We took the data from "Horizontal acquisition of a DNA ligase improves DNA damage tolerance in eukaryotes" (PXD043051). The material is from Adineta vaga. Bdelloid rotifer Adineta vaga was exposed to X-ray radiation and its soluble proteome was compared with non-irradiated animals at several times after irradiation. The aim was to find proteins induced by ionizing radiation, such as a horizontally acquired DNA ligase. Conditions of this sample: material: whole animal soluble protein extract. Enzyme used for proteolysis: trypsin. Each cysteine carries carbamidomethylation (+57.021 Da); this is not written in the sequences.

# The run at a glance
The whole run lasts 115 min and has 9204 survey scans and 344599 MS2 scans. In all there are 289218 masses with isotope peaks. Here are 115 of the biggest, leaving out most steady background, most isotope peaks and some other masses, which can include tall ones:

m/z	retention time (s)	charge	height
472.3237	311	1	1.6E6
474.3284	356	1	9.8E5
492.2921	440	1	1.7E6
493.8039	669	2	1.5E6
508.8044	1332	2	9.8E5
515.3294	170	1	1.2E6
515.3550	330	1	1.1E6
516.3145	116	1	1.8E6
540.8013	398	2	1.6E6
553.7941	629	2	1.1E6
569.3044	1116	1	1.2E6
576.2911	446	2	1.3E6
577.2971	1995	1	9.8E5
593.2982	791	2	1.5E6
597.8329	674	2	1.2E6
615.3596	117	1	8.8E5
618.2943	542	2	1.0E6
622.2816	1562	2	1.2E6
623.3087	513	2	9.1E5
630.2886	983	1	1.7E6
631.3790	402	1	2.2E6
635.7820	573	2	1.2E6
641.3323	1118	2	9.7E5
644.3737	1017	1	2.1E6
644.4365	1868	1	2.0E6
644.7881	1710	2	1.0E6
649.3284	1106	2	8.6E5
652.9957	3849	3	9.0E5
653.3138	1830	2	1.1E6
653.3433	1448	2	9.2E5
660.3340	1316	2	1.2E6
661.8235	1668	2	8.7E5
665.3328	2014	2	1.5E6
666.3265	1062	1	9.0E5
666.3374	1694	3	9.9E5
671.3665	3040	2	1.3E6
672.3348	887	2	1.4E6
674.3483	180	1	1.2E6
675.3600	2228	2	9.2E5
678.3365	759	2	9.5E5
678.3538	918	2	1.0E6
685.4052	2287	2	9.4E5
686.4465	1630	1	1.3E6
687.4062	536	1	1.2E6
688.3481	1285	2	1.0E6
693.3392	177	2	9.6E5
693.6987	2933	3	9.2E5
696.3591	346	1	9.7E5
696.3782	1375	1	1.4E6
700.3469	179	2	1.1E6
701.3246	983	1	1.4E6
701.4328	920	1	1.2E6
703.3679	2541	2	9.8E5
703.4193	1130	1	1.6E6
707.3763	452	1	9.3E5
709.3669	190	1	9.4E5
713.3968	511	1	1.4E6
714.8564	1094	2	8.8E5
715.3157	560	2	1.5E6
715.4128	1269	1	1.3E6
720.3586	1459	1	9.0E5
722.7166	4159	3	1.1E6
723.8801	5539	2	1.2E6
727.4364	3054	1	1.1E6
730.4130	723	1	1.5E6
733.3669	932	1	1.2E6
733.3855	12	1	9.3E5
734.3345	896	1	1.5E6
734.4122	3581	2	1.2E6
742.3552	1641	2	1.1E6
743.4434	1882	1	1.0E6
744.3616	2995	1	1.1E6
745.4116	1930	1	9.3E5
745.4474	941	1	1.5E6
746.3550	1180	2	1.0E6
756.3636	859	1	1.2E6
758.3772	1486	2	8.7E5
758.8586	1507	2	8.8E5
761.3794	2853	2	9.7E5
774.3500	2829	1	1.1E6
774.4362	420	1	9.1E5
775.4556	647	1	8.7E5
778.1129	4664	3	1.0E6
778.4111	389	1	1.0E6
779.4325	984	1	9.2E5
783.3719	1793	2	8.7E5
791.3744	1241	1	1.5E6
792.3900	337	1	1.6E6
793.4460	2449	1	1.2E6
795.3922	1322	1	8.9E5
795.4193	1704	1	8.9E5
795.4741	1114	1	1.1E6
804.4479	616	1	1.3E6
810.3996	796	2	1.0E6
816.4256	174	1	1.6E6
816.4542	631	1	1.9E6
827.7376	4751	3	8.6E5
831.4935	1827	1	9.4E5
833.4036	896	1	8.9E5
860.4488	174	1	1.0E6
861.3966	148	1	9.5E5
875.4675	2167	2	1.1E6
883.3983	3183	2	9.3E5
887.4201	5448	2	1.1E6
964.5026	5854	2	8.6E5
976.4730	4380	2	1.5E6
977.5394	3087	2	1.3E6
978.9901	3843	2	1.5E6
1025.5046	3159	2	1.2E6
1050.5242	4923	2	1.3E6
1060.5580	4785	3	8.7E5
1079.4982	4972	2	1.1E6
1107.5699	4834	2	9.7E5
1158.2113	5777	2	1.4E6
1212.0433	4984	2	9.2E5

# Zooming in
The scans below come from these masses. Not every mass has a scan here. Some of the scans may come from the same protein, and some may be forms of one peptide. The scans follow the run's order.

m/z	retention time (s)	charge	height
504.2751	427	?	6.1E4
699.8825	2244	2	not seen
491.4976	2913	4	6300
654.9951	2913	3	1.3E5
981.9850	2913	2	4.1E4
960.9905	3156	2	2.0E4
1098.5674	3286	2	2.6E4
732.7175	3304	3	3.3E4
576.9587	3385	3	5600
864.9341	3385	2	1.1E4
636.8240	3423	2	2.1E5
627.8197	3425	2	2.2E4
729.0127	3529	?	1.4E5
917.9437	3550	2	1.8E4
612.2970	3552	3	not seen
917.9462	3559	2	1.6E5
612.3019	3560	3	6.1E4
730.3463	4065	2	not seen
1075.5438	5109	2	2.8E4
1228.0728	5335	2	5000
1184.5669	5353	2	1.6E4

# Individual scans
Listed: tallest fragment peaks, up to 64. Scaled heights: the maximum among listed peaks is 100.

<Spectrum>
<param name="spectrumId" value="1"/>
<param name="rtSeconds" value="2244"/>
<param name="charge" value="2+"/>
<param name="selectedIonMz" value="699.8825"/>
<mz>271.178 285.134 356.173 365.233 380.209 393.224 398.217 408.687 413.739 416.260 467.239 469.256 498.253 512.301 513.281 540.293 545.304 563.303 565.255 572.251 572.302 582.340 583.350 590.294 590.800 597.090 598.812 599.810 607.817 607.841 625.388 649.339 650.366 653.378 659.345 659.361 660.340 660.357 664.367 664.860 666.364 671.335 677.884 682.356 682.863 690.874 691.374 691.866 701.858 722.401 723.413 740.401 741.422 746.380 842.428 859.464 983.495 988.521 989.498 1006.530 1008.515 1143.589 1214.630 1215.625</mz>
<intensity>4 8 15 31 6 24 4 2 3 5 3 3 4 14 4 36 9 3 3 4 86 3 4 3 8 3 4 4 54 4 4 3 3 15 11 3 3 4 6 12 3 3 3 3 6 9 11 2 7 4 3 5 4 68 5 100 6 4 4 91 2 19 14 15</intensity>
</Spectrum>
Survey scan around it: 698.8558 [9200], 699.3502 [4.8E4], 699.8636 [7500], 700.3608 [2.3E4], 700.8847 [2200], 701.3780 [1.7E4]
Best hit: AIAHFLSNEQLR
Certainty: almost certain
Could also be: none found
Peak assignments:
m/z 271.178: y2-NH3
m/z 285.134: int. HF
m/z 356.173: int. AHF
m/z 365.233: a4
m/z 393.224: b4
m/z 398.217: int. HFL
m/z 416.260: y3
m/z 469.256: int. IAHF
m/z 512.301: a5
m/z 540.293: b5
m/z 545.304: y4
m/z 572.302: y9++
m/z 598.812: y10-H2O++
m/z 607.817: y10++
m/z 653.378: b6
m/z 659.345: y5
m/z 690.874: prec-H2O++
m/z 691.374: prec-H2O++ iso1
m/z 722.401: b7-H2O
m/z 746.380: y6
m/z 859.464: y7
m/z 983.495: b9
m/z 988.521: y8-H2O
m/z 989.498: y8-NH3
m/z 1006.530: y8
m/z 1143.589: y9
m/z 1214.630: y10
m/z 1215.625: y10 iso1

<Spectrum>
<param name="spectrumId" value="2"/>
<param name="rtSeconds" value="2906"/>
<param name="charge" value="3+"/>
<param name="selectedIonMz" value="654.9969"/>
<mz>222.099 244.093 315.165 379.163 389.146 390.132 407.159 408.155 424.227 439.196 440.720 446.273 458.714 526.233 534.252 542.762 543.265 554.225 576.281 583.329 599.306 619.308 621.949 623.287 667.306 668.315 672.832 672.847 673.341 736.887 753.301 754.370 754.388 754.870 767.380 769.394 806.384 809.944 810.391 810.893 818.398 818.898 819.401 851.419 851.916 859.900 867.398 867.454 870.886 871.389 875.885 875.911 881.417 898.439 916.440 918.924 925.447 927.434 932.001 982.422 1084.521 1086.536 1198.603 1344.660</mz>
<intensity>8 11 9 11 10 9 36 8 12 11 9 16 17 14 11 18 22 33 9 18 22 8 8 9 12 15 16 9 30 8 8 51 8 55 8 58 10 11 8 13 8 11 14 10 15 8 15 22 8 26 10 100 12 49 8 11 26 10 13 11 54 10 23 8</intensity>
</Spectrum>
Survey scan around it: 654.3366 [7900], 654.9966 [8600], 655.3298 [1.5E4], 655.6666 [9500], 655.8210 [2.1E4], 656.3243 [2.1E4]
Best hit: LVN[+0.9840]QYFLWEGEHNGKK
Certainty: more likely than not
Could also be: LVNQ[+0.9840]YFLWEGEHNGKK (less likely)
Positional isomers that this scan does not fully resolve.
Peak assignments (first sequence):
m/z 244.093: int. N[+0.9840]Q
m/z 407.159: int. N[+0.9840]QY
m/z 439.196: int. QYF
m/z 440.720: y8-H2O++
m/z 446.273: y4
m/z 534.252: y9-NH3++
m/z 542.762: y9++
m/z 543.265: y9++ iso1
m/z 554.225: int. N[+0.9840]QYF
m/z 576.281: int. FLWE
m/z 583.329: y5
m/z 599.306: y10++
m/z 619.308: b5
m/z 672.832: y11++
m/z 754.370: y12++
m/z 754.870: y12++ iso1
m/z 769.394: y7
m/z 818.398: y13++
m/z 818.898: y13++ iso1
m/z 819.401: y13++ iso2
m/z 867.398: y14-NH3++
m/z 875.911: y14++
m/z 881.417: y8-NH3
m/z 898.439: y8
m/z 916.440: y15-H2O++
m/z 925.447: y15++
m/z 1084.521: y9
m/z 1344.660: y11

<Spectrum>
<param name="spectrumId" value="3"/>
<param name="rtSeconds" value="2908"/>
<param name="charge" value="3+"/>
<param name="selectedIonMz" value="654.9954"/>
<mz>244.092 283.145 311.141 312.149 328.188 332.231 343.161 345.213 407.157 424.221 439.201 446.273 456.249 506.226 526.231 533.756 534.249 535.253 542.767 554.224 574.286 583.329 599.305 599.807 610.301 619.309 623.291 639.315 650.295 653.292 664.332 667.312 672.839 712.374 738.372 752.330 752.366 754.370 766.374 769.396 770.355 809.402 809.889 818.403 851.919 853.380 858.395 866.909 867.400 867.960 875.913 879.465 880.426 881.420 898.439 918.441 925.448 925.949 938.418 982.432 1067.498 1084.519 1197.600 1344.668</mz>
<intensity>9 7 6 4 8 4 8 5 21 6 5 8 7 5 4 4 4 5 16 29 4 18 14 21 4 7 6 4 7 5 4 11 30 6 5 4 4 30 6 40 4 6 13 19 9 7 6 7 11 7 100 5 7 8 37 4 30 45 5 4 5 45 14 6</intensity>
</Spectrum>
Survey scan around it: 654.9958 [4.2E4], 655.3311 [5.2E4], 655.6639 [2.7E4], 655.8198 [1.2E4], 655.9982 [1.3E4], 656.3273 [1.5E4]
Best hit: LVN[+0.9840]QYFLWEGEHNGKK
Certainty: almost certain
Could also be: none found
Peak assignments:
m/z 244.092: int. N[+0.9840]Q
m/z 283.145: int. YF-CO
m/z 311.141: int. YF
m/z 328.188: b3
m/z 332.231: y3
m/z 343.161: int. VN[+0.9840]Q
m/z 407.157: int. N[+0.9840]QY
m/z 424.221: int. YFL
m/z 439.201: int. QYF
m/z 446.273: y4
m/z 456.249: b4
m/z 506.226: int. VN[+0.9840]QY
m/z 533.756: y9-H2O++
m/z 534.249: y9-NH3++
m/z 542.767: y9++
m/z 554.224: int. N[+0.9840]QYF
m/z 583.329: y5
m/z 599.305: y10++
m/z 610.301: int. YFLW
m/z 619.309: b5
m/z 664.332: y11-NH3++
m/z 672.839: y11++
m/z 712.374: y6
m/z 752.366: y7-NH3
m/z 754.370: y12++
m/z 766.374: b6
m/z 769.396: y7
m/z 809.402: y13-H2O++
m/z 809.889: y13-NH3++
m/z 818.403: y13++
m/z 866.909: y14-H2O++
m/z 867.400: y14-NH3++
m/z 875.913: y14++
m/z 879.465: b7
m/z 880.426: y8-H2O
m/z 881.420: y8-NH3
m/z 898.439: y8
m/z 925.448: y15++
m/z 925.949: y15++ iso1
m/z 1067.498: y9-NH3
m/z 1084.519: y9
m/z 1197.600: y10
m/z 1344.668: y11

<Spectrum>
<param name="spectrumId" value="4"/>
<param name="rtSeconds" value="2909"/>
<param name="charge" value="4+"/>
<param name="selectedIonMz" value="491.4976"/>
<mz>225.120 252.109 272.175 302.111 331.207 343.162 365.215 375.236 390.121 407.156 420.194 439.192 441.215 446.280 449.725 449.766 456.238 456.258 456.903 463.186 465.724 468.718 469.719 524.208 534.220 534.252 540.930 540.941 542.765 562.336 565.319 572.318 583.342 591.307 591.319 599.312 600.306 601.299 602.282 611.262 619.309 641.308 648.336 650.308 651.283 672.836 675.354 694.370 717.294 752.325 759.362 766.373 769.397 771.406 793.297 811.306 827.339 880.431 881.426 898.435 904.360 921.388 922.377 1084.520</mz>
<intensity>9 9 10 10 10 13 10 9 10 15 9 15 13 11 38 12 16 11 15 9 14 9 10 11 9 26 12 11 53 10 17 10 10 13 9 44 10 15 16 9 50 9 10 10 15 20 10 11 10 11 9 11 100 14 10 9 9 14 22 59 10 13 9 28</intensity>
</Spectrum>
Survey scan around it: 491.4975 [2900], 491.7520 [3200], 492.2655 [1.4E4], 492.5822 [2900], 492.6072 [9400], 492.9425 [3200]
Same neutral mass as scan 3, in a different charge state and at about the same time. The peaks in common include scan 3's y4, y5, y7, y8, y9, y9++, y10++ and y11++.
Best hit: LVN[+0.9840]QYFLWEGEHNGKK
Certainty: more likely than not
Could also be: LVNQ[+0.9840]YFLWEGEHNGKK (less likely)
Positional isomers that this scan does not fully resolve.
Peak assignments (first sequence):
m/z 252.109: int. HN
m/z 343.162: int. VN[+0.9840]Q
m/z 407.156: int. N[+0.9840]QY
m/z 441.215: y8-NH3++
m/z 446.280: y4
m/z 449.725: y8++
m/z 456.238: b4
m/z 534.252: y9-NH3++
m/z 542.765: y9++
m/z 583.342: y5
m/z 591.319: a5
m/z 599.312: y10++
m/z 601.299: b5-H2O
m/z 602.282: b5-NH3
m/z 619.309: b5
m/z 672.836: y11++
m/z 694.370: y6-H2O
m/z 759.362: b12++
m/z 766.373: b6
m/z 769.397: y7
m/z 880.431: y8-H2O
m/z 881.426: y8-NH3
m/z 898.435: y8
m/z 1084.520: y9

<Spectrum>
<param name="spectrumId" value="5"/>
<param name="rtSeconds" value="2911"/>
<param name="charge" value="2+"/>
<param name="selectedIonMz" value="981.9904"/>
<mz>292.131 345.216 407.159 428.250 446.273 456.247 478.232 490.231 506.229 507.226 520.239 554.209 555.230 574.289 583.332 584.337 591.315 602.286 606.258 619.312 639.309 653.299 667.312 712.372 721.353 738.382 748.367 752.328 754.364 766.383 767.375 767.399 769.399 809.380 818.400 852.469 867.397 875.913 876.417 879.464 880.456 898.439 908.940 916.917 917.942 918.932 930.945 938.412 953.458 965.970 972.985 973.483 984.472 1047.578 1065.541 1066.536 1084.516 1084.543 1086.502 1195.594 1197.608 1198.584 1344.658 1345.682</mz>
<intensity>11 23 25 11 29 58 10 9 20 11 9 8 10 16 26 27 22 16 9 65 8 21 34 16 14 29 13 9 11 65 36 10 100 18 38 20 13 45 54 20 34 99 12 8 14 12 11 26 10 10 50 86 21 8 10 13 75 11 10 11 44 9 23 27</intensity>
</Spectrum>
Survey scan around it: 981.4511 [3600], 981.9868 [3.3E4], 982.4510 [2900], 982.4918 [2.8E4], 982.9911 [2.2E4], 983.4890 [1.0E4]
The same neutral mass as scan 3, in a different charge state and at about the same time. Recurring here: that scan's y7, y8, y9, y10, y11, y12++, y13++ and y14++.
Best hit: LVN[+0.9840]QYFLWEGEHNGKK
Certainty: highly likely
Could also be: none found
Peak assignments:
m/z 292.131: int. QY
m/z 407.159: int. N[+0.9840]QY
m/z 428.250: a4
m/z 446.273: y4
m/z 456.247: b4
m/z 583.332: y5
m/z 591.315: a5
m/z 602.286: b5-NH3
m/z 619.312: b5
m/z 712.372: y6
m/z 738.382: a6
m/z 748.367: b6-H2O
m/z 754.364: y12++
m/z 766.383: b6
m/z 769.399: y7
m/z 818.400: y13++
m/z 867.397: y14-NH3++
m/z 875.913: y14++
m/z 876.417: y14++ iso1
m/z 879.464: b7
m/z 898.439: y8
m/z 908.940: b15++
m/z 972.985: prec-H2O++
m/z 973.483: prec-NH3++
m/z 1065.541: b8
m/z 1066.536: b8 iso1
m/z 1084.516: y9
m/z 1197.608: y10
m/z 1344.658: y11

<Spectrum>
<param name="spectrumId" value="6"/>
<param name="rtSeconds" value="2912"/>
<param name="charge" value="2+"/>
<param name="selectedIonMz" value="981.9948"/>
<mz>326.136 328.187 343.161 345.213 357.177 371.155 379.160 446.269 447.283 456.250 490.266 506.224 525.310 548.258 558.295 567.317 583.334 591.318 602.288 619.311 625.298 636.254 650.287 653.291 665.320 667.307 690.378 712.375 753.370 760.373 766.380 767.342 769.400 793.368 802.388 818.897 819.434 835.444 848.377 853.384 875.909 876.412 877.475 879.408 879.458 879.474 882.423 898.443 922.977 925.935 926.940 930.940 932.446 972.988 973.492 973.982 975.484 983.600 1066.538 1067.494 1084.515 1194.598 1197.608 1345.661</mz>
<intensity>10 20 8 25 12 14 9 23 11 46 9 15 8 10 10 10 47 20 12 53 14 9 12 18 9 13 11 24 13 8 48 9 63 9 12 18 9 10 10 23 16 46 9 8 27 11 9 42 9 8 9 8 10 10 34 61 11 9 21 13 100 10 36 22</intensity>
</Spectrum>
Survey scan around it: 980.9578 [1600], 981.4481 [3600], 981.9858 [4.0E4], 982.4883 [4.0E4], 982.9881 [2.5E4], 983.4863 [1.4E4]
Same precursor as scan 5 and at about the same time. The peaks in common include scan 5's y4, y5, y6, y7, y8, y9, y10 and y14++.
Best hit: LVN[+0.9840]QYFLWEGEHNGKK
Certainty: highly likely
Could also be: LVNQ[+0.9840]YFLWEGEHNGKK (less likely)
Positional isomers that this scan does not fully resolve.
Peak assignments (first sequence):
m/z 328.187: b3
m/z 343.161: int. VN[+0.9840]Q
m/z 446.269: y4
m/z 456.250: b4
m/z 506.224: int. VN[+0.9840]QY
m/z 583.334: y5
m/z 591.318: a5
m/z 602.288: b5-NH3
m/z 619.311: b5
m/z 712.375: y6
m/z 766.380: b6
m/z 769.400: y7
m/z 875.909: y14++
m/z 879.458: b7
m/z 898.443: y8
m/z 972.988: prec-H2O++
m/z 973.492: prec-NH3++
m/z 1067.494: y9-NH3
m/z 1084.515: y9
m/z 1194.598: b9
m/z 1197.608: y10

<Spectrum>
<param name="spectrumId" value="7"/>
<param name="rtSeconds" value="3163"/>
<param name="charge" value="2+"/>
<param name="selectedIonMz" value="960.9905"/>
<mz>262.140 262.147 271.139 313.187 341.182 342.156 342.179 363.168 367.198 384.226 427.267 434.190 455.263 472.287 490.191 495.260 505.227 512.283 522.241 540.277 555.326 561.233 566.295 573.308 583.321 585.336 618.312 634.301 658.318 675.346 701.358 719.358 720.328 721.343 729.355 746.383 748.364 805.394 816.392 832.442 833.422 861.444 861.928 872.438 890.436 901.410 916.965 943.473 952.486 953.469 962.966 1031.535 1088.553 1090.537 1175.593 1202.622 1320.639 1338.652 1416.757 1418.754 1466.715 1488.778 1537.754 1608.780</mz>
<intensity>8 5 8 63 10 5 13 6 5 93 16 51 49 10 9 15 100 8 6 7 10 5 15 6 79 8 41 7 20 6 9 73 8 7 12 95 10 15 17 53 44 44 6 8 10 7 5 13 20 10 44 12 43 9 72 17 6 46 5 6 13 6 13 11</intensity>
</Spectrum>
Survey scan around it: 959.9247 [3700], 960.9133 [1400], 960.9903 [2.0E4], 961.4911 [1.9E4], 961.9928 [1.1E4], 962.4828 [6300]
Best hit: AQIAAQYSGAQLTVAGEDK
Certainty: almost certain
Could also be: none found
Peak assignments:
m/z 262.140: y2
m/z 271.139: int. AAQ
m/z 313.187: b3
m/z 363.168: int. AQY
m/z 367.198: b4-NH3
m/z 384.226: b4
m/z 427.267: a5
m/z 455.263: b5
m/z 555.326: a6
m/z 566.295: b6-NH3
m/z 583.321: b6
m/z 618.312: y6
m/z 701.358: y7-H2O
m/z 719.358: y7
m/z 729.355: b7-NH3
m/z 746.383: b7
m/z 816.392: b8-NH3
m/z 832.442: y8
m/z 833.422: b8
m/z 861.444: y17++
m/z 872.438: b9-H2O
m/z 890.436: b9
m/z 916.965: y18-NH3++
m/z 943.473: b10-H2O
m/z 952.486: prec-NH3++
m/z 1031.535: y10
m/z 1088.553: y11
m/z 1175.593: y12
m/z 1202.622: b12
m/z 1320.639: y13-H2O
m/z 1338.652: y13
m/z 1466.715: y14
m/z 1537.754: y15
m/z 1608.780: y16

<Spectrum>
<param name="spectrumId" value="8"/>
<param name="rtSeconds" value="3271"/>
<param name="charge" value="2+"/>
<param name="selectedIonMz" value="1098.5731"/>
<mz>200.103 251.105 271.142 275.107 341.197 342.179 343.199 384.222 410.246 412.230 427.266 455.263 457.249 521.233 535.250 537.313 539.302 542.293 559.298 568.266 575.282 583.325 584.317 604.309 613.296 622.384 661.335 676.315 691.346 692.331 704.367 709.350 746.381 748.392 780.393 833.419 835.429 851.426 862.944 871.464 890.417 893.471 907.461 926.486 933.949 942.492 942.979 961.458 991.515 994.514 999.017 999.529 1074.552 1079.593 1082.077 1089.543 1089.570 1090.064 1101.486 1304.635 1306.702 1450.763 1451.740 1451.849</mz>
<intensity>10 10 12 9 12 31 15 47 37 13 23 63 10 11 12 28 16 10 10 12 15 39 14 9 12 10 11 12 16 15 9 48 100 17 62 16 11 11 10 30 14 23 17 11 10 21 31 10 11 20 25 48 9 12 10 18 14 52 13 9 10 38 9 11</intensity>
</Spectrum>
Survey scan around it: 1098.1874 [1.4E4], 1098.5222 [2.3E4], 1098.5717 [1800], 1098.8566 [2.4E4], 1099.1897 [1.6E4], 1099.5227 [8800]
Against scan 7, this peptide measures about 275.17 Da heavier. Shared peaks include scan 7's b4, b5, b6, b7 and b8. Shifted by that mass: that scan's y2 to 537.313 (y4 here), y6 to 893.471 (y8 here), y7 to 994.514 (y9 here), y10 to 1306.702 (y12 here), y12 to 1450.763 (y14 here).
Best hit: AQIAAQYSGAQLTVAGEDKFK
Certainty: almost certain
Could also be: none found
Peak assignments:
m/z 200.103: b2
m/z 251.105: int. YS
m/z 271.142: int. AAQ
m/z 343.199: int. QLT
m/z 384.222: b4
m/z 427.266: a5
m/z 455.263: b5
m/z 537.313: y4
m/z 583.325: b6
m/z 746.381: b7
m/z 833.419: b8
m/z 862.944: y16-NH3++
m/z 893.471: y8
m/z 933.949: y18-NH3++
m/z 942.492: y18++
m/z 942.979: b19-H2O++
m/z 961.458: b10
m/z 994.514: y9
m/z 999.017: y19++
m/z 1089.543: b11
m/z 1089.570: prec-H2O++
m/z 1090.064: prec-NH3++
m/z 1306.702: y12
m/z 1450.763: y14

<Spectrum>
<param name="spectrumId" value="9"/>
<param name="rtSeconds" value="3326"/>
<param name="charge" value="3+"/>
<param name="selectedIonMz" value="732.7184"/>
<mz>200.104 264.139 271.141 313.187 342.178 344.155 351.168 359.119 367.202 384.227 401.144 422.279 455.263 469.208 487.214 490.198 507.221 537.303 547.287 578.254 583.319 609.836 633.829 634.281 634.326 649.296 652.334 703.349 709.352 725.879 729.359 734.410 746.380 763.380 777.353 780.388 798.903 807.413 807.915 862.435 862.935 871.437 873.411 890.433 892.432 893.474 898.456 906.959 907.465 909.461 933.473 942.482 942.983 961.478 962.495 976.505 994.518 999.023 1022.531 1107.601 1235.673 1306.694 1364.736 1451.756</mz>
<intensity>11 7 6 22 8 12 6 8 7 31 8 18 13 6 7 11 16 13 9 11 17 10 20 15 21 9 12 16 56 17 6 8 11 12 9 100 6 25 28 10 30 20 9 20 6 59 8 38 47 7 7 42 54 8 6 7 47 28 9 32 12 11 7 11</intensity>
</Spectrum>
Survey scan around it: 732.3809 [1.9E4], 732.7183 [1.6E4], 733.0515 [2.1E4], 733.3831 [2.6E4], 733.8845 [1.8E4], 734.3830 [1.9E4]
Same neutral mass as scan 8, at another charge. Shared peaks include scan 8's b7, b10, y4, y8, y9, y12, y18++ and y19++.
Best hit: AQIAAQYSGAQLTVAGEDKFK
Certainty: almost certain
Could also be: none found
Peak assignments:
m/z 200.104: b2
m/z 271.141: int. AAQ
m/z 313.187: b3
m/z 344.155: int. SGAQ
m/z 367.202: b4-NH3
m/z 384.227: b4
m/z 422.279: y3
m/z 455.263: b5
m/z 537.303: y4
m/z 583.319: b6
m/z 725.879: y14++
m/z 729.359: b7-NH3
m/z 746.380: b7
m/z 798.903: y15-NH3++
m/z 807.413: y15++
m/z 807.915: y15++ iso1
m/z 862.435: y16-H2O++
m/z 862.935: y16-NH3++
m/z 871.437: y16++
m/z 873.411: b9-NH3
m/z 890.433: b9
m/z 893.474: y8
m/z 898.456: y17-NH3++
m/z 906.959: y17++
m/z 907.465: y17++ iso1
m/z 933.473: y18-H2O++
m/z 942.482: y18++
m/z 942.983: b19-H2O++
m/z 961.478: b10
m/z 976.505: y9-H2O
m/z 994.518: y9
m/z 999.023: y19++
m/z 1107.601: y10
m/z 1235.673: y11
m/z 1306.694: y12

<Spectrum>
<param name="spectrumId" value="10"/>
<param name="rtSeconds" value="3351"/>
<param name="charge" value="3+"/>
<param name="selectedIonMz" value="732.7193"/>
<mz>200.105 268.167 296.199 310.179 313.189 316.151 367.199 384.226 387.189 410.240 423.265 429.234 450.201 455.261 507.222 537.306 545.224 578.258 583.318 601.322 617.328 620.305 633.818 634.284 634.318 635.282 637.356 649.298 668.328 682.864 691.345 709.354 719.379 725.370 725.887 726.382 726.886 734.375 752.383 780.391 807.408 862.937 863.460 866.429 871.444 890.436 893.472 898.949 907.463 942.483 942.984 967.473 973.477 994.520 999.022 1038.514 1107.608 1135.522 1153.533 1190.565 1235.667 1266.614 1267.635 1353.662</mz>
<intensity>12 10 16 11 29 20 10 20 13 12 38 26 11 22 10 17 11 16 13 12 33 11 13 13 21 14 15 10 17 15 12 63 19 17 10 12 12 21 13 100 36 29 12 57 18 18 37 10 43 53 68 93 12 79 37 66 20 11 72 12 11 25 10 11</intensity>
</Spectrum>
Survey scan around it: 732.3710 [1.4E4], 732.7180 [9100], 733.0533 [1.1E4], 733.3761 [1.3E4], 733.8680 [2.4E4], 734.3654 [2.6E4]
Same precursor as scan 9 and at about the same time. Recurring here: scan 9's y9, y10, y11, y14++, y15++, y16++, y18++ and y19++.
Best hit: AQIAAQYSGAQLTVAGEDKFK
Certainty: almost certain
Could also be: none found
Peak assignments:
m/z 200.105: b2
m/z 313.189: b3
m/z 367.199: b4-NH3
m/z 384.226: b4
m/z 450.201: int. AQYS
m/z 455.261: b5
m/z 537.306: y4
m/z 583.318: b6
m/z 725.887: y14++
m/z 726.382: y14++ iso1
m/z 726.886: y14++ iso2
m/z 807.408: y15++
m/z 862.937: y16-NH3++
m/z 871.444: y16++
m/z 890.436: b9
m/z 893.472: y8
m/z 942.483: y18++
m/z 942.984: b19-H2O++
m/z 994.520: y9
m/z 999.022: y19++
m/z 1107.608: y10
m/z 1235.667: y11

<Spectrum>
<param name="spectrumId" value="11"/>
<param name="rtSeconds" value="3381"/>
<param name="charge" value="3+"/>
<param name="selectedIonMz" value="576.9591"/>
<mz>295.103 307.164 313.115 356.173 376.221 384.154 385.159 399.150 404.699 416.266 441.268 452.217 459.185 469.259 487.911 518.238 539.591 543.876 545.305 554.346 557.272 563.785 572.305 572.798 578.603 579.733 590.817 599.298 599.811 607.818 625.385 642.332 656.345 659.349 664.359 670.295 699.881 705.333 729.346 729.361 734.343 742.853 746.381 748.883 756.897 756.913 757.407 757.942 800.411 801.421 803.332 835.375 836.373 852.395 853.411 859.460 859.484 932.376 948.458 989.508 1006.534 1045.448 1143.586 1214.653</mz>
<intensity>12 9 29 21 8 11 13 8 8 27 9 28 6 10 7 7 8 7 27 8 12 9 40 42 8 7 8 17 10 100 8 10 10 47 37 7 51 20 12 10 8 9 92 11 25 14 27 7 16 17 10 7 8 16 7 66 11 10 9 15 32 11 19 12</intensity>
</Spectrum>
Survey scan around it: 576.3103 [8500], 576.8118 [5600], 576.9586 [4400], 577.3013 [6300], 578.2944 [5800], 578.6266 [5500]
Relative to scan 1, the neutral mass is about 330.11 Da heavier. The peaks in common include scan 1's y4, y5, y6, y7, y8, y9, y9++ and y10++.
Best hit: ESNAIAHFLSNEQLR
Certainty: almost certain
Could also be: none found
Peak assignments:
m/z 313.115: b3-H2O
m/z 356.173: int. AHF
m/z 384.154: b4-H2O
m/z 416.266: y3
m/z 459.185: int. SNEQ
m/z 469.259: int. IAHF
m/z 545.305: y4
m/z 563.785: y9-NH3++
m/z 572.305: y9++
m/z 599.298: y10-NH3++
m/z 607.818: y10++
m/z 642.332: y5-NH3
m/z 659.349: y5
m/z 664.359: y11++
m/z 699.881: y12++
m/z 705.333: b7-H2O
m/z 729.346: y6-NH3
m/z 746.381: y6
m/z 756.897: y13++
m/z 800.411: y14++
m/z 852.395: b8-H2O
m/z 859.460: y7
m/z 989.508: y8-NH3
m/z 1006.534: y8
m/z 1143.586: y9

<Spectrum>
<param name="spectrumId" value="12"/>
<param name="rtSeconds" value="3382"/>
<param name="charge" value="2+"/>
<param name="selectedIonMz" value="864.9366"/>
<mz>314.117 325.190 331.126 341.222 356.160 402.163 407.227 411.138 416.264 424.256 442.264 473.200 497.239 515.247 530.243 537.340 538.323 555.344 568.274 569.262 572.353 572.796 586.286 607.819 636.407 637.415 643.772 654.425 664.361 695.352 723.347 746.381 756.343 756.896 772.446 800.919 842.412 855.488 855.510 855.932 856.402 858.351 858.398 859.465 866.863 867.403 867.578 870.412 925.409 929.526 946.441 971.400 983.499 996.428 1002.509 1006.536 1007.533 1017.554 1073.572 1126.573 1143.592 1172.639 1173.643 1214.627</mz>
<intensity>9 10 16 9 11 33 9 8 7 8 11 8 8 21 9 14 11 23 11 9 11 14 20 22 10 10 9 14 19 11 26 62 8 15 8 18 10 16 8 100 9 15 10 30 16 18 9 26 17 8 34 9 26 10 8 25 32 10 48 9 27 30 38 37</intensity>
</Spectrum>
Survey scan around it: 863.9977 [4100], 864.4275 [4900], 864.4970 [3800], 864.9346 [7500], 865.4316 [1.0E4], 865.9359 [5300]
Same neutral mass as scan 11, in a different charge state and at about the same time. Recurring here: scan 11's y3, y6, y7, y8, y9, y10++, y11++ and y13++.
Best hit: ESNAIAHFLSNEQLR
Certainty: almost certain
Could also be: none found
Peak assignments:
m/z 331.126: b3
m/z 402.163: b4
m/z 416.264: y3
m/z 497.239: b5-H2O
m/z 515.247: b5
m/z 568.274: b6-H2O
m/z 569.262: b6-NH3
m/z 586.286: b6
m/z 607.819: y10++
m/z 664.361: y11++
m/z 695.352: a7
m/z 723.347: b7
m/z 746.381: y6
m/z 756.896: y13++
m/z 855.932: prec-H2O++
m/z 859.465: y7
m/z 870.412: b8
m/z 983.499: b9
m/z 1006.536: y8
m/z 1007.533: y8 iso1
m/z 1126.573: y9-NH3
m/z 1143.592: y9
m/z 1214.627: y10

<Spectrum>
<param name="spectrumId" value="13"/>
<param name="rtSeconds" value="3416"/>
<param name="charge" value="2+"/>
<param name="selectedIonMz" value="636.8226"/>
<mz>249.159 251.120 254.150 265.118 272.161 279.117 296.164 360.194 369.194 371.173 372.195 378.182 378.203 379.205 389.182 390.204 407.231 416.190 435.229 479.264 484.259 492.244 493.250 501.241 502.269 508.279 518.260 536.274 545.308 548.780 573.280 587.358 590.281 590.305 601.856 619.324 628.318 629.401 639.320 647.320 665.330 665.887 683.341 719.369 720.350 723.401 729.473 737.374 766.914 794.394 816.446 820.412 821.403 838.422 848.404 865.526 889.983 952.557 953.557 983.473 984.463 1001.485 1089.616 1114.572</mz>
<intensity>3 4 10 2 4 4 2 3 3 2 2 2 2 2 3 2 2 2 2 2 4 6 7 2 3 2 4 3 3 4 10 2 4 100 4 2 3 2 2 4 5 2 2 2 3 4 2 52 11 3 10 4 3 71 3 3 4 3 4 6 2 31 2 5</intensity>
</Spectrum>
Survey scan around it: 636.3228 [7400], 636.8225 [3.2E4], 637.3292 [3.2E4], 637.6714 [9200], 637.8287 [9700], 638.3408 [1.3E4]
Best hit: GTLYTFPGNFR
Certainty: almost certain
Could also be: none found
Peak assignments:
m/z 254.150: b3-H2O
m/z 265.118: int. YT
m/z 272.161: b3
m/z 360.194: int. TLY-H2O
m/z 369.194: y6++
m/z 378.203: int. TLY
m/z 407.231: a4
m/z 435.229: b4
m/z 492.244: y8-H2O++
m/z 493.250: y4
m/z 508.279: a5
m/z 518.260: b5-H2O
m/z 536.274: b5
m/z 548.780: y9-H2O++
m/z 573.280: y5-NH3
m/z 590.305: y5
m/z 665.330: b6-H2O
m/z 683.341: b6
m/z 720.350: y6-NH3
m/z 737.374: y6
m/z 820.412: y7-H2O
m/z 821.403: y7-NH3
m/z 838.422: y7
m/z 983.473: y8-H2O
m/z 984.463: y8-NH3
m/z 1001.485: y8
m/z 1114.572: y9

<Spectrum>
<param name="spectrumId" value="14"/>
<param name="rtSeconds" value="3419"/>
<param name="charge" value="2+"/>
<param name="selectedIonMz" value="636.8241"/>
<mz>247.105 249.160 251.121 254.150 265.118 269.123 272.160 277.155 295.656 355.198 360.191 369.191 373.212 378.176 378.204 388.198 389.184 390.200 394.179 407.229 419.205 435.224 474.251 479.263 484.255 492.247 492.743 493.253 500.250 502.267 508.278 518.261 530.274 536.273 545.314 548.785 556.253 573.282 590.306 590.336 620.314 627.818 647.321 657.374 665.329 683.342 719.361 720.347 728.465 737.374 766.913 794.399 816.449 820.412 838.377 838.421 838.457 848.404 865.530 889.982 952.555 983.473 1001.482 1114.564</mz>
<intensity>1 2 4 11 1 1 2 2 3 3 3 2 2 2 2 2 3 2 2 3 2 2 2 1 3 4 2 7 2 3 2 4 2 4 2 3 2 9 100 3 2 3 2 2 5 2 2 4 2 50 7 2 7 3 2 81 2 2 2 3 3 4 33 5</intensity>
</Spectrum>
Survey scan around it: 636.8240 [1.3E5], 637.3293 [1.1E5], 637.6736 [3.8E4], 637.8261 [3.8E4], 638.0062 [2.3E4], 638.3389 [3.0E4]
The same precursor as scan 13 and at about the same time. The peaks in common include that scan's b6, y4, y5, y6, y6++, y7, y8 and y9.
Best hit: GTLYTFPGNFR
Certainty: almost certain
Could also be: none found
Peak assignments:
m/z 249.160: int. LY-CO
m/z 254.150: b3-H2O
m/z 265.118: int. YT
m/z 269.123: int. PGN
m/z 272.160: b3
m/z 277.155: int. LY
m/z 295.656: y5++
m/z 360.191: int. TLY-H2O
m/z 369.191: y6++
m/z 378.204: int. TLY
m/z 407.229: a4
m/z 419.205: y3-NH3
m/z 435.224: b4
m/z 493.253: y4
m/z 508.278: a5
m/z 518.261: b5-H2O
m/z 536.273: b5
m/z 548.785: y9-H2O++
m/z 573.282: y5-NH3
m/z 590.306: y5
m/z 627.818: prec-H2O++
m/z 665.329: b6-H2O
m/z 683.342: b6
m/z 720.347: y6-NH3
m/z 737.374: y6
m/z 820.412: y7-H2O
m/z 838.421: y7
m/z 983.473: y8-H2O
m/z 1001.482: y8
m/z 1114.564: y9

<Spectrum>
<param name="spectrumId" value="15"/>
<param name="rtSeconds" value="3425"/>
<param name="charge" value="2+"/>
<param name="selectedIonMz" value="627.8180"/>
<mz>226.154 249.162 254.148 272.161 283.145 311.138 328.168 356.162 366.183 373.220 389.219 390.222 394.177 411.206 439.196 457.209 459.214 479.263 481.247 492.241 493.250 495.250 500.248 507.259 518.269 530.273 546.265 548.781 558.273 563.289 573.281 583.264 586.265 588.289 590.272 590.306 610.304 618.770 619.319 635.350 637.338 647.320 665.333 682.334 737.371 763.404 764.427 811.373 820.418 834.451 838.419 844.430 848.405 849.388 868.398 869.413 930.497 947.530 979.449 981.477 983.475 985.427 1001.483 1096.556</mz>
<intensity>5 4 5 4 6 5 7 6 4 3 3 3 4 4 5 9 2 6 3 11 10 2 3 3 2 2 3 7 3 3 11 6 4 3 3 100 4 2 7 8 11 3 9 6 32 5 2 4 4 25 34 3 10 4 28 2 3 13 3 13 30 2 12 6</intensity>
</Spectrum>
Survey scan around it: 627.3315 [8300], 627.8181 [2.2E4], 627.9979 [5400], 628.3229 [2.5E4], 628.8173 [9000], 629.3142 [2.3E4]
Against scan 13, this peptide measures about 18.01 Da lighter. Recurring here: that scan's b3, y4, y5 and y6. Moved by the same mass: scan 13's b5 to 518.269, b6 to 665.333, y7 to 820.418, y8 to 983.475, y9 to 1096.556.
Best hit: GTLYT[-18.0106]FPGNFR
Certainty: about even
Could also be: none found
Peak assignments:
m/z 254.148: b3-H2O
m/z 272.161: b3
m/z 328.168: int. T[-18.0106]FP
m/z 394.177: int. YT[-18.0106]F
m/z 492.241: y8++
m/z 493.250: y4
m/z 500.248: b5-H2O
m/z 507.259: int. LYT[-18.0106]F
m/z 518.269: b5
m/z 548.781: y9++
m/z 573.281: y5-NH3
m/z 590.306: y5
m/z 637.338: a6
m/z 647.320: b6-H2O
m/z 665.333: b6
m/z 737.371: y6
m/z 820.418: y7
m/z 983.475: y8
m/z 1096.556: y9

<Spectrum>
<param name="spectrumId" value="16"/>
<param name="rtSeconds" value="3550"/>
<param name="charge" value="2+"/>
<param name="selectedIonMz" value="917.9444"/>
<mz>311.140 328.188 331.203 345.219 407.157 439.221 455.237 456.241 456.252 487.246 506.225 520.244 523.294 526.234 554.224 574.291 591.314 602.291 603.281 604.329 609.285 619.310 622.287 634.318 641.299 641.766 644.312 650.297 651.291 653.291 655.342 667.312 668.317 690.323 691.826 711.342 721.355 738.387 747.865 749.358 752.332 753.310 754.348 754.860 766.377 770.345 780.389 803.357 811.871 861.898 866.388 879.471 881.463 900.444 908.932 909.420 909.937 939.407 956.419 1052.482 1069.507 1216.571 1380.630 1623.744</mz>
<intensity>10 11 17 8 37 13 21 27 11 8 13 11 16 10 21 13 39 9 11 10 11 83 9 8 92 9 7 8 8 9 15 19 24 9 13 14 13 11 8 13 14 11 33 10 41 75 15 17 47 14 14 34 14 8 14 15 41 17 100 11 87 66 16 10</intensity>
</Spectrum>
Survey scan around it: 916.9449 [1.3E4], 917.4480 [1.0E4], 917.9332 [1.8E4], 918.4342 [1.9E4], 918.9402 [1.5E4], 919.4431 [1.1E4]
Compared with scan 3, the neutral mass is about 128.09 Da lighter. Recurring here: scan 3's b3, b4, b5, b6 and b7. Shifted by that mass: scan 3's y5 to 455.237 (y4 here), y7 to 641.299 (y6 here), y8 to 770.345 (y7 here), y9 to 956.419 (y8 here), y10 to 1069.507 (y9 here).
Best hit: LVN[+0.9840]QYFLWEGEHNGK
Certainty: almost certain
Could also be: none found
Peak assignments:
m/z 311.140: int. YF
m/z 328.188: b3
m/z 407.157: int. N[+0.9840]QY
m/z 439.221: b4-NH3
m/z 455.237: y4
m/z 456.241: b4
m/z 506.225: int. VN[+0.9840]QY
m/z 554.224: int. N[+0.9840]QYF
m/z 591.314: a5
m/z 602.291: b5-NH3
m/z 619.310: b5
m/z 641.299: y6
m/z 690.323: y11++
m/z 738.387: a6
m/z 749.358: b6-NH3
m/z 752.332: y7-H2O
m/z 753.310: y7-NH3
m/z 754.348: y12++
m/z 766.377: b6
m/z 770.345: y7
m/z 803.357: y13-NH3++
m/z 811.871: y13++
m/z 879.471: b7
m/z 908.932: prec-H2O++
m/z 909.420: prec-NH3++
m/z 939.407: y8-NH3
m/z 956.419: y8
m/z 1052.482: y9-NH3
m/z 1069.507: y9
m/z 1216.571: y10
m/z 1380.630: b11

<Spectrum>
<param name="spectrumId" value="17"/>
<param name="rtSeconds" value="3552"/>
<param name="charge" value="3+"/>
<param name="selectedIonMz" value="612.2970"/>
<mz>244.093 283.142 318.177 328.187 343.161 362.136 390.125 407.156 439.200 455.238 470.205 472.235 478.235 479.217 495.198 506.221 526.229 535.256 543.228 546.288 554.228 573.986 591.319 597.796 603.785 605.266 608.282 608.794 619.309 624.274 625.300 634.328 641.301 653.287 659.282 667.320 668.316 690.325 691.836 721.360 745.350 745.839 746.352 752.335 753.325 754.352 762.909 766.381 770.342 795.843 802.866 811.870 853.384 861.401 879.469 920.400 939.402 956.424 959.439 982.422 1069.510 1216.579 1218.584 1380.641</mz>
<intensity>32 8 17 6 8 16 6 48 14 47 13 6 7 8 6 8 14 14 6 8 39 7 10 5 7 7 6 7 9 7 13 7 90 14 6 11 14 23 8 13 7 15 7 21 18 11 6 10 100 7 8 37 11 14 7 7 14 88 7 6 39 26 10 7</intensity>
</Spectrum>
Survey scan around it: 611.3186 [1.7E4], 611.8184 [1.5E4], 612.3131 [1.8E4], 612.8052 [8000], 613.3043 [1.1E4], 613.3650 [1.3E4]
The same neutral mass as scan 16, in a different charge state and at about the same time. Shared peaks include scan 16's y6, y7, y8, y9, y10, y11++, y12++ and y13++.
Best hit: LVN[+0.9840]QYFLWEGEHNGK
Certainty: almost certain
Could also be: none found
Peak assignments:
m/z 244.093: int. N[+0.9840]Q
m/z 318.177: y3
m/z 328.187: b3
m/z 343.161: int. VN[+0.9840]Q
m/z 407.156: int. N[+0.9840]QY
m/z 439.200: int. QYF
m/z 455.238: y4
m/z 470.205: y8-NH3++
m/z 535.256: y9++
m/z 554.228: int. N[+0.9840]QYF
m/z 591.319: a5
m/z 608.794: y10++
m/z 619.309: b5
m/z 624.274: y6-NH3
m/z 641.301: y6
m/z 690.325: y11++
m/z 745.350: y12-H2O++
m/z 745.839: y12-NH3++
m/z 752.335: y7-H2O
m/z 753.325: y7-NH3
m/z 754.352: y12++
m/z 766.381: b6
m/z 770.342: y7
m/z 802.866: y13-H2O++
m/z 811.870: y13++
m/z 861.401: y14++
m/z 879.469: b7
m/z 939.402: y8-NH3
m/z 956.424: y8
m/z 1069.510: y9
m/z 1216.579: y10
m/z 1380.641: b11

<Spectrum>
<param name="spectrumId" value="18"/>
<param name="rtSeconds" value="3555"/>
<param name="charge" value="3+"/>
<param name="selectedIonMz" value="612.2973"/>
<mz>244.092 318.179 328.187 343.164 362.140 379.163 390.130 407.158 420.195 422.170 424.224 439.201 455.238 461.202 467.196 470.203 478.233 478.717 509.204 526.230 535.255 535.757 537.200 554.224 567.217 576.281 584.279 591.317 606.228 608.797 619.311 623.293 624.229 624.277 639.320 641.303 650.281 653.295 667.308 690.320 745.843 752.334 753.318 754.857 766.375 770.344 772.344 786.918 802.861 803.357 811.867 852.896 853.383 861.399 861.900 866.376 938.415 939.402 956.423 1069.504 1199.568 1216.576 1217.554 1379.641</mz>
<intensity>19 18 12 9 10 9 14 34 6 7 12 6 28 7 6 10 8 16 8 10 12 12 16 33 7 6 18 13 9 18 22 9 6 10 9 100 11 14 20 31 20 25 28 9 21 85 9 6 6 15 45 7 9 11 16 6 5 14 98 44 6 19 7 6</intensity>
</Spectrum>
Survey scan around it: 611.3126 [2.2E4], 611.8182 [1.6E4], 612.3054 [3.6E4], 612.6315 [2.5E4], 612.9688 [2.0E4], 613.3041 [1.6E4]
The same precursor as scan 17 and at about the same time. The peaks in common include scan 17's y8, y9, y9++, y10, y10++, y11++, y13++ and y14++.
Best hit: LVN[+0.9840]QYFLWEGEHNGK
Certainty: highly likely
Could also be: LVNQ[+0.9840]YFLWEGEHNGK (less likely)
Positional isomers that this scan does not fully resolve.
Peak assignments (first sequence):
m/z 244.092: int. N[+0.9840]Q
m/z 318.179: y3
m/z 328.187: b3
m/z 343.164: int. VN[+0.9840]Q
m/z 407.158: int. N[+0.9840]QY
m/z 424.224: int. YFL
m/z 439.201: int. QYF
m/z 455.238: y4
m/z 470.203: y8-NH3++
m/z 478.717: y8++
m/z 535.255: y9++
m/z 535.757: y9++ iso1
m/z 554.224: int. N[+0.9840]QYF
m/z 576.281: int. FLWE
m/z 584.279: y5
m/z 591.317: a5
m/z 608.797: y10++
m/z 619.311: b5
m/z 623.293: y6-H2O
m/z 624.277: y6-NH3
m/z 641.303: y6
m/z 690.320: y11++
m/z 745.843: y12-NH3++
m/z 752.334: y7-H2O
m/z 753.318: y7-NH3
m/z 766.375: b6
m/z 770.344: y7
m/z 802.861: y13-H2O++
m/z 803.357: y13-NH3++
m/z 811.867: y13++
m/z 852.896: y14-NH3++
m/z 861.399: y14++
m/z 861.900: y14++ iso1
m/z 938.415: y8-H2O
m/z 939.402: y8-NH3
m/z 956.423: y8
m/z 1069.504: y9
m/z 1199.568: y10-NH3
m/z 1216.576: y10
m/z 1379.641: y11

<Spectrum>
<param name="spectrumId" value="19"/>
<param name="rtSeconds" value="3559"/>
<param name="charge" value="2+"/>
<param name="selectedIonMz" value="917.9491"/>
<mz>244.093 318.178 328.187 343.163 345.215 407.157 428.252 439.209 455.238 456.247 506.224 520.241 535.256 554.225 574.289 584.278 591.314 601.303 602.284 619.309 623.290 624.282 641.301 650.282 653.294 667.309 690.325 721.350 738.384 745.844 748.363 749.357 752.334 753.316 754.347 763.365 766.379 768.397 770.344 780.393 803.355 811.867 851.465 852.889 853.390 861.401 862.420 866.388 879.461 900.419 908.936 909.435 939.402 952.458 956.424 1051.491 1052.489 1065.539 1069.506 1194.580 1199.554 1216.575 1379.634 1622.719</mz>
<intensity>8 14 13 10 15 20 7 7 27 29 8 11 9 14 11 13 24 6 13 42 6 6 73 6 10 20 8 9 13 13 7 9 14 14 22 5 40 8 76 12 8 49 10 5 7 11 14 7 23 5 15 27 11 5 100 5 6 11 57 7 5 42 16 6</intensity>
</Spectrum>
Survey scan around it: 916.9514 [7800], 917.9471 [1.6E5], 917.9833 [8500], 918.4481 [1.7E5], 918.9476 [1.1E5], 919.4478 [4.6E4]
The same precursor as scan 16 and at about the same time. Recurring here: scan 16's y6, y7, y8, y9, y10, y11++, y12++ and y13++.
Best hit: LVN[+0.9840]QYFLWEGEHNGK
Certainty: almost certain
Could also be: none found
Peak assignments:
m/z 244.093: int. N[+0.9840]Q
m/z 318.178: y3
m/z 328.187: b3
m/z 343.163: int. VN[+0.9840]Q
m/z 407.157: int. N[+0.9840]QY
m/z 428.252: a4
m/z 455.238: y4
m/z 456.247: b4
m/z 506.224: int. VN[+0.9840]QY
m/z 535.256: y9++
m/z 554.225: int. N[+0.9840]QYF
m/z 584.278: y5
m/z 591.314: a5
m/z 601.303: b5-H2O
m/z 602.284: b5-NH3
m/z 619.309: b5
m/z 623.290: y6-H2O
m/z 641.301: y6
m/z 690.325: y11++
m/z 738.384: a6
m/z 745.844: y12-NH3++
m/z 748.363: b6-H2O
m/z 749.357: b6-NH3
m/z 752.334: y7-H2O
m/z 753.316: y7-NH3
m/z 754.347: y12++
m/z 766.379: b6
m/z 770.344: y7
m/z 803.355: y13-NH3++
m/z 811.867: y13++
m/z 851.465: a7
m/z 852.889: y14-NH3++
m/z 853.390: y14-NH3++ iso1
m/z 861.401: y14++
m/z 879.461: b7
m/z 908.936: prec-H2O++
m/z 909.435: prec-NH3++
m/z 939.402: y8-NH3
m/z 956.424: y8
m/z 1051.491: y9-H2O
m/z 1052.489: y9-NH3
m/z 1065.539: b8
m/z 1069.506: y9
m/z 1194.580: b9
m/z 1199.554: y10-NH3
m/z 1216.575: y10
m/z 1379.634: y11
m/z 1622.719: y13

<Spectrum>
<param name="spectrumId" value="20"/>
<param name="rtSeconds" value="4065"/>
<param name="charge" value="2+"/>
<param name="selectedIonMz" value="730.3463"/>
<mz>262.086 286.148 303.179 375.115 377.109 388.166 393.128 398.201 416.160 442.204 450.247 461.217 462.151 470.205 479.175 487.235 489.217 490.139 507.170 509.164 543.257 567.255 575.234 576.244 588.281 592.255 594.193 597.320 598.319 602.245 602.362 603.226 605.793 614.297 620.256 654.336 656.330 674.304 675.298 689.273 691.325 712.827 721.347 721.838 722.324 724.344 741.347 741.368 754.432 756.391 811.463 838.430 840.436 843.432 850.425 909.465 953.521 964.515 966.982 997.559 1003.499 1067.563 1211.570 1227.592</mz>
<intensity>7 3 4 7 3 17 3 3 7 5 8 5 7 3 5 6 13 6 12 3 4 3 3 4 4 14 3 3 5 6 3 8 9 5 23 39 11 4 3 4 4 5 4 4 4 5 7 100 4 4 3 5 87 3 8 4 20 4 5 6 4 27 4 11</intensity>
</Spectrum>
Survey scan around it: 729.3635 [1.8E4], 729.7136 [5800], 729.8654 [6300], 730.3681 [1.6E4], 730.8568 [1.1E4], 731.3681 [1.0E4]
Best hit: MTCNLVSGFFQR
Certainty: almost certain
Could also be: none found
Peak assignments:
m/z 262.086: int. TC
m/z 286.148: y2-NH3
m/z 303.179: y2
m/z 375.115: b3-H2O
m/z 388.166: int. CNL
m/z 393.128: b3
m/z 450.247: y3
m/z 479.175: a4
m/z 487.235: int. CNLV
m/z 490.139: b4-NH3
m/z 507.170: b4
m/z 592.255: a5
m/z 597.320: y4
m/z 602.245: b5-H2O
m/z 603.226: b5-NH3
m/z 605.793: y10-NH3++
m/z 614.297: y10++
m/z 620.256: b5
m/z 654.336: y5
m/z 721.347: prec-H2O++
m/z 721.838: prec-NH3++
m/z 724.344: y6-NH3
m/z 741.368: y6
m/z 840.436: y7
m/z 953.521: y8
m/z 1067.563: y9
m/z 1227.592: y10

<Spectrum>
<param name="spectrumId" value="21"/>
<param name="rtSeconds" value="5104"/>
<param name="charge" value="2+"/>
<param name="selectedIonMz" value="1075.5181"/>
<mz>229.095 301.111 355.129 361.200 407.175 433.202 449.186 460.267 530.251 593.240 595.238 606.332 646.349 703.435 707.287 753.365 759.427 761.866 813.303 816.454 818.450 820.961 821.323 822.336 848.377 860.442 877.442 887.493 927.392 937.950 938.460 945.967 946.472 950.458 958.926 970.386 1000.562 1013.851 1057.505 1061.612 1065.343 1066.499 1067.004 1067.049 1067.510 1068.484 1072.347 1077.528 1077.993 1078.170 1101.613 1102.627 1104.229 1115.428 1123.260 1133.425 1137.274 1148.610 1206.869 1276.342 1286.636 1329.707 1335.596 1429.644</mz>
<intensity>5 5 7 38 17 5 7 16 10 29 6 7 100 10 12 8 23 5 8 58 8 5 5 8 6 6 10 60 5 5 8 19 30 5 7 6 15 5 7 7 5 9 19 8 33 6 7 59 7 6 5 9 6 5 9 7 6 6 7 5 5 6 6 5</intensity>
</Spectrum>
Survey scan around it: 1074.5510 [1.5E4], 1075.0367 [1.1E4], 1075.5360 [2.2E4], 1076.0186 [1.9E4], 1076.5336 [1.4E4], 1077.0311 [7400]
Best hit: CVFGENNNNTIAGIWVWR
Certainty: almost certain
Could also be: none found
Peak assignments:
m/z 229.095: int. NN
m/z 361.200: y2
m/z 407.175: b3
m/z 460.267: y3
m/z 593.240: b5
m/z 646.349: y4
m/z 707.287: b6
m/z 759.427: y5
m/z 816.454: y6
m/z 821.323: b7
m/z 887.493: y7
m/z 945.967: y16++
m/z 946.472: y16++ iso1
m/z 1000.562: y8
m/z 1066.499: prec-H2O++
m/z 1067.004: prec-NH3++
m/z 1067.510: prec-NH3++ iso1
m/z 1101.613: y9
m/z 1133.425: b10-NH3
m/z 1329.707: y11

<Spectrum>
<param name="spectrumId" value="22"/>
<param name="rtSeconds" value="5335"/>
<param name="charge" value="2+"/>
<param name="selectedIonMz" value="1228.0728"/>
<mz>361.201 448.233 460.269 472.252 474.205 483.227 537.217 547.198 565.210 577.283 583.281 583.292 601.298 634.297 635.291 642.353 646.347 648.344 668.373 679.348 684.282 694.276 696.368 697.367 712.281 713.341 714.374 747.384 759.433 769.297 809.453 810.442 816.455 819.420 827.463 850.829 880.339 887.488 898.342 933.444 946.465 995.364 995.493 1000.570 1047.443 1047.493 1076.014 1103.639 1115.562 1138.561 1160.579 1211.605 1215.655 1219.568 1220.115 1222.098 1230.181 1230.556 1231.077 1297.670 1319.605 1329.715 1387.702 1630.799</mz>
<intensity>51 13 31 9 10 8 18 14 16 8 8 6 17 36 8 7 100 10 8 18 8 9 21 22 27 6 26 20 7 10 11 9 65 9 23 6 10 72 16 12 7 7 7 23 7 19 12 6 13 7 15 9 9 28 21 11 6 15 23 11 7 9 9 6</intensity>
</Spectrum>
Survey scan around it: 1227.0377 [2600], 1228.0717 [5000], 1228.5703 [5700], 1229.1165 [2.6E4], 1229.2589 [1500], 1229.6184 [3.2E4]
Compared with scan 21, this peptide measures about 305.11 Da heavier. Shared peaks include scan 21's y2, y3, y4, y5, y6, y7, y8 and y11. Shifted by that mass: that scan's b3 to 712.281 (b6 here), b5 to 898.342 (b8 here).
Best hit: ASM[+15.9949]CVFGENNNNTIAGIWVWR
Certainty: almost certain
Could also be: none found
Peak assignments:
m/z 361.201: y2
m/z 460.269: y3
m/z 537.217: a5
m/z 547.198: b5-H2O
m/z 565.210: b5
m/z 646.347: y4
m/z 684.282: a6
m/z 694.276: b6-H2O
m/z 712.281: b6
m/z 759.433: y5
m/z 769.297: b7
m/z 816.455: y6
m/z 880.339: b8-H2O
m/z 887.488: y7
m/z 898.342: b8
m/z 995.364: b9-NH3
m/z 995.493: y17++
m/z 1000.570: y8
m/z 1215.655: y10
m/z 1219.568: prec-NH3++
m/z 1329.715: y11

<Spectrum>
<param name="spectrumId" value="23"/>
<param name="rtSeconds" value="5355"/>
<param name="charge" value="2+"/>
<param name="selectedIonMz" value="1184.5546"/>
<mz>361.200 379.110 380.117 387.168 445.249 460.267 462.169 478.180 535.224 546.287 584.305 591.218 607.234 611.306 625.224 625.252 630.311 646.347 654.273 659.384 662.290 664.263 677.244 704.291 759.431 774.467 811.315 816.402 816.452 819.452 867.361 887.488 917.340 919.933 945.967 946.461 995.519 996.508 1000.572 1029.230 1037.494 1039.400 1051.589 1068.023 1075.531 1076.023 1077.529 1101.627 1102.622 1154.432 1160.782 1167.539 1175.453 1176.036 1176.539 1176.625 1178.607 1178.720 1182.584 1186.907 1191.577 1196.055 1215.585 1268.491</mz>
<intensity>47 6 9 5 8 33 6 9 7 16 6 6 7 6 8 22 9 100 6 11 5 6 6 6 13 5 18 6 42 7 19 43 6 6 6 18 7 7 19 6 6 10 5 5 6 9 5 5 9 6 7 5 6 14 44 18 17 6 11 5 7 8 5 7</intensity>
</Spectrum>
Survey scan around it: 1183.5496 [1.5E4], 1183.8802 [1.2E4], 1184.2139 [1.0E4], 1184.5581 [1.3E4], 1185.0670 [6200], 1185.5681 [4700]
Relative to scan 21, this peptide measures about 218.07 Da heavier. The peaks in common include scan 21's y3, y4, y5, y6, y7, y8, y9 and y16++. Shifted by that mass: scan 21's b3 to 625.252 (b5 here), b5 to 811.315 (b7 here), b7 to 1039.400 (b9 here).
Best hit: SMCVFGENNNNTIAGIWVWR
Certainty: almost certain
Could also be: none found
Peak assignments:
m/z 361.200: y2
m/z 379.110: b3
m/z 460.267: y3
m/z 478.180: b4
m/z 607.234: b5-H2O
m/z 625.252: b5
m/z 646.347: y4
m/z 664.263: b6-H2O
m/z 759.431: y5
m/z 811.315: b7
m/z 816.452: y6
m/z 887.488: y7
m/z 945.967: y16++
m/z 1000.572: y8
m/z 1039.400: b9
m/z 1101.627: y9
m/z 1176.036: prec-NH3++

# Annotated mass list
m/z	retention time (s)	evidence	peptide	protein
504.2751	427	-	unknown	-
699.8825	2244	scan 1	AIAHFLSNEQLR	a variant or close relative of Elongation factor 1-gamma (A0A819GHZ3)
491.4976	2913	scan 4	LVN[+0.9840]QYFLWEGEHNGKK (site uncertain)	a variant or close relative of Elongation factor 1-gamma (A0A819GHZ3)
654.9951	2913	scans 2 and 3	LVN[+0.9840]QYFLWEGEHNGKK	a variant or close relative of Elongation factor 1-gamma (A0A819GHZ3)
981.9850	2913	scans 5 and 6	LVN[+0.9840]QYFLWEGEHNGKK	a variant or close relative of Elongation factor 1-gamma (A0A819GHZ3)
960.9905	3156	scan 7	AQIAAQYSGAQLTVAGEDK	Elongation factor 1-gamma (A0A819GHZ3)
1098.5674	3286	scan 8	AQIAAQYSGAQLTVAGEDKFK	Elongation factor 1-gamma (A0A819GHZ3)
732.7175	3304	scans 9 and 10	AQIAAQYSGAQLTVAGEDKFK	Elongation factor 1-gamma (A0A819GHZ3)
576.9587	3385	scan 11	ESNAIAHFLSNEQLR	a variant or close relative of Elongation factor 1-gamma (A0A819GHZ3)
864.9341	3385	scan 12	ESNAIAHFLSNEQLR	a variant or close relative of Elongation factor 1-gamma (A0A819GHZ3)
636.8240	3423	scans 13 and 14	GTLYTFPGNFR	Elongation factor 1-gamma (A0A819GHZ3)
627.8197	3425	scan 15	GTLYT[-18.0106]FPGNFR (uncertain)	Elongation factor 1-gamma (A0A819GHZ3), if the peptide is right
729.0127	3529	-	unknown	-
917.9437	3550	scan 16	LVN[+0.9840]QYFLWEGEHNGK	a variant or close relative of Elongation factor 1-gamma (A0A819GHZ3)
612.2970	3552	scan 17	LVN[+0.9840]QYFLWEGEHNGK	a variant or close relative of Elongation factor 1-gamma (A0A819GHZ3)
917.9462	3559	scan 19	LVN[+0.9840]QYFLWEGEHNGK	a variant or close relative of Elongation factor 1-gamma (A0A819GHZ3)
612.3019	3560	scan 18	LVN[+0.9840]QYFLWEGEHNGK (site uncertain)	a variant or close relative of Elongation factor 1-gamma (A0A819GHZ3)
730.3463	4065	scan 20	MTCNLVSGFFQR	a variant or close relative of Elongation factor 1-gamma (A0A819GHZ3)
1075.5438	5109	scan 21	CVFGENNNNTIAGIWVWR	a variant or close relative of Elongation factor 1-gamma (A0A819GHZ3)
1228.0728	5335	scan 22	ASM[+15.9949]CVFGENNNNTIAGIWVWR	a variant or close relative of Elongation factor 1-gamma (A0A819GHZ3)
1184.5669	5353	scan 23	SMCVFGENNNNTIAGIWVWR	a variant or close relative of Elongation factor 1-gamma (A0A819GHZ3)

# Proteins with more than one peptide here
- Scans 1, 2, 3, 4, 5, 6, 7, 8, 9, 10, 11, 12, 13, 14, 16, 17, 18, 19, 20, 21, 22 and 23: 11 peptides of Elongation factor 1-gamma (KXQ929_LOCUS21860, A0A819GHZ3, Adineta steineri) or of its close relatives. Scan 15 may belong here too.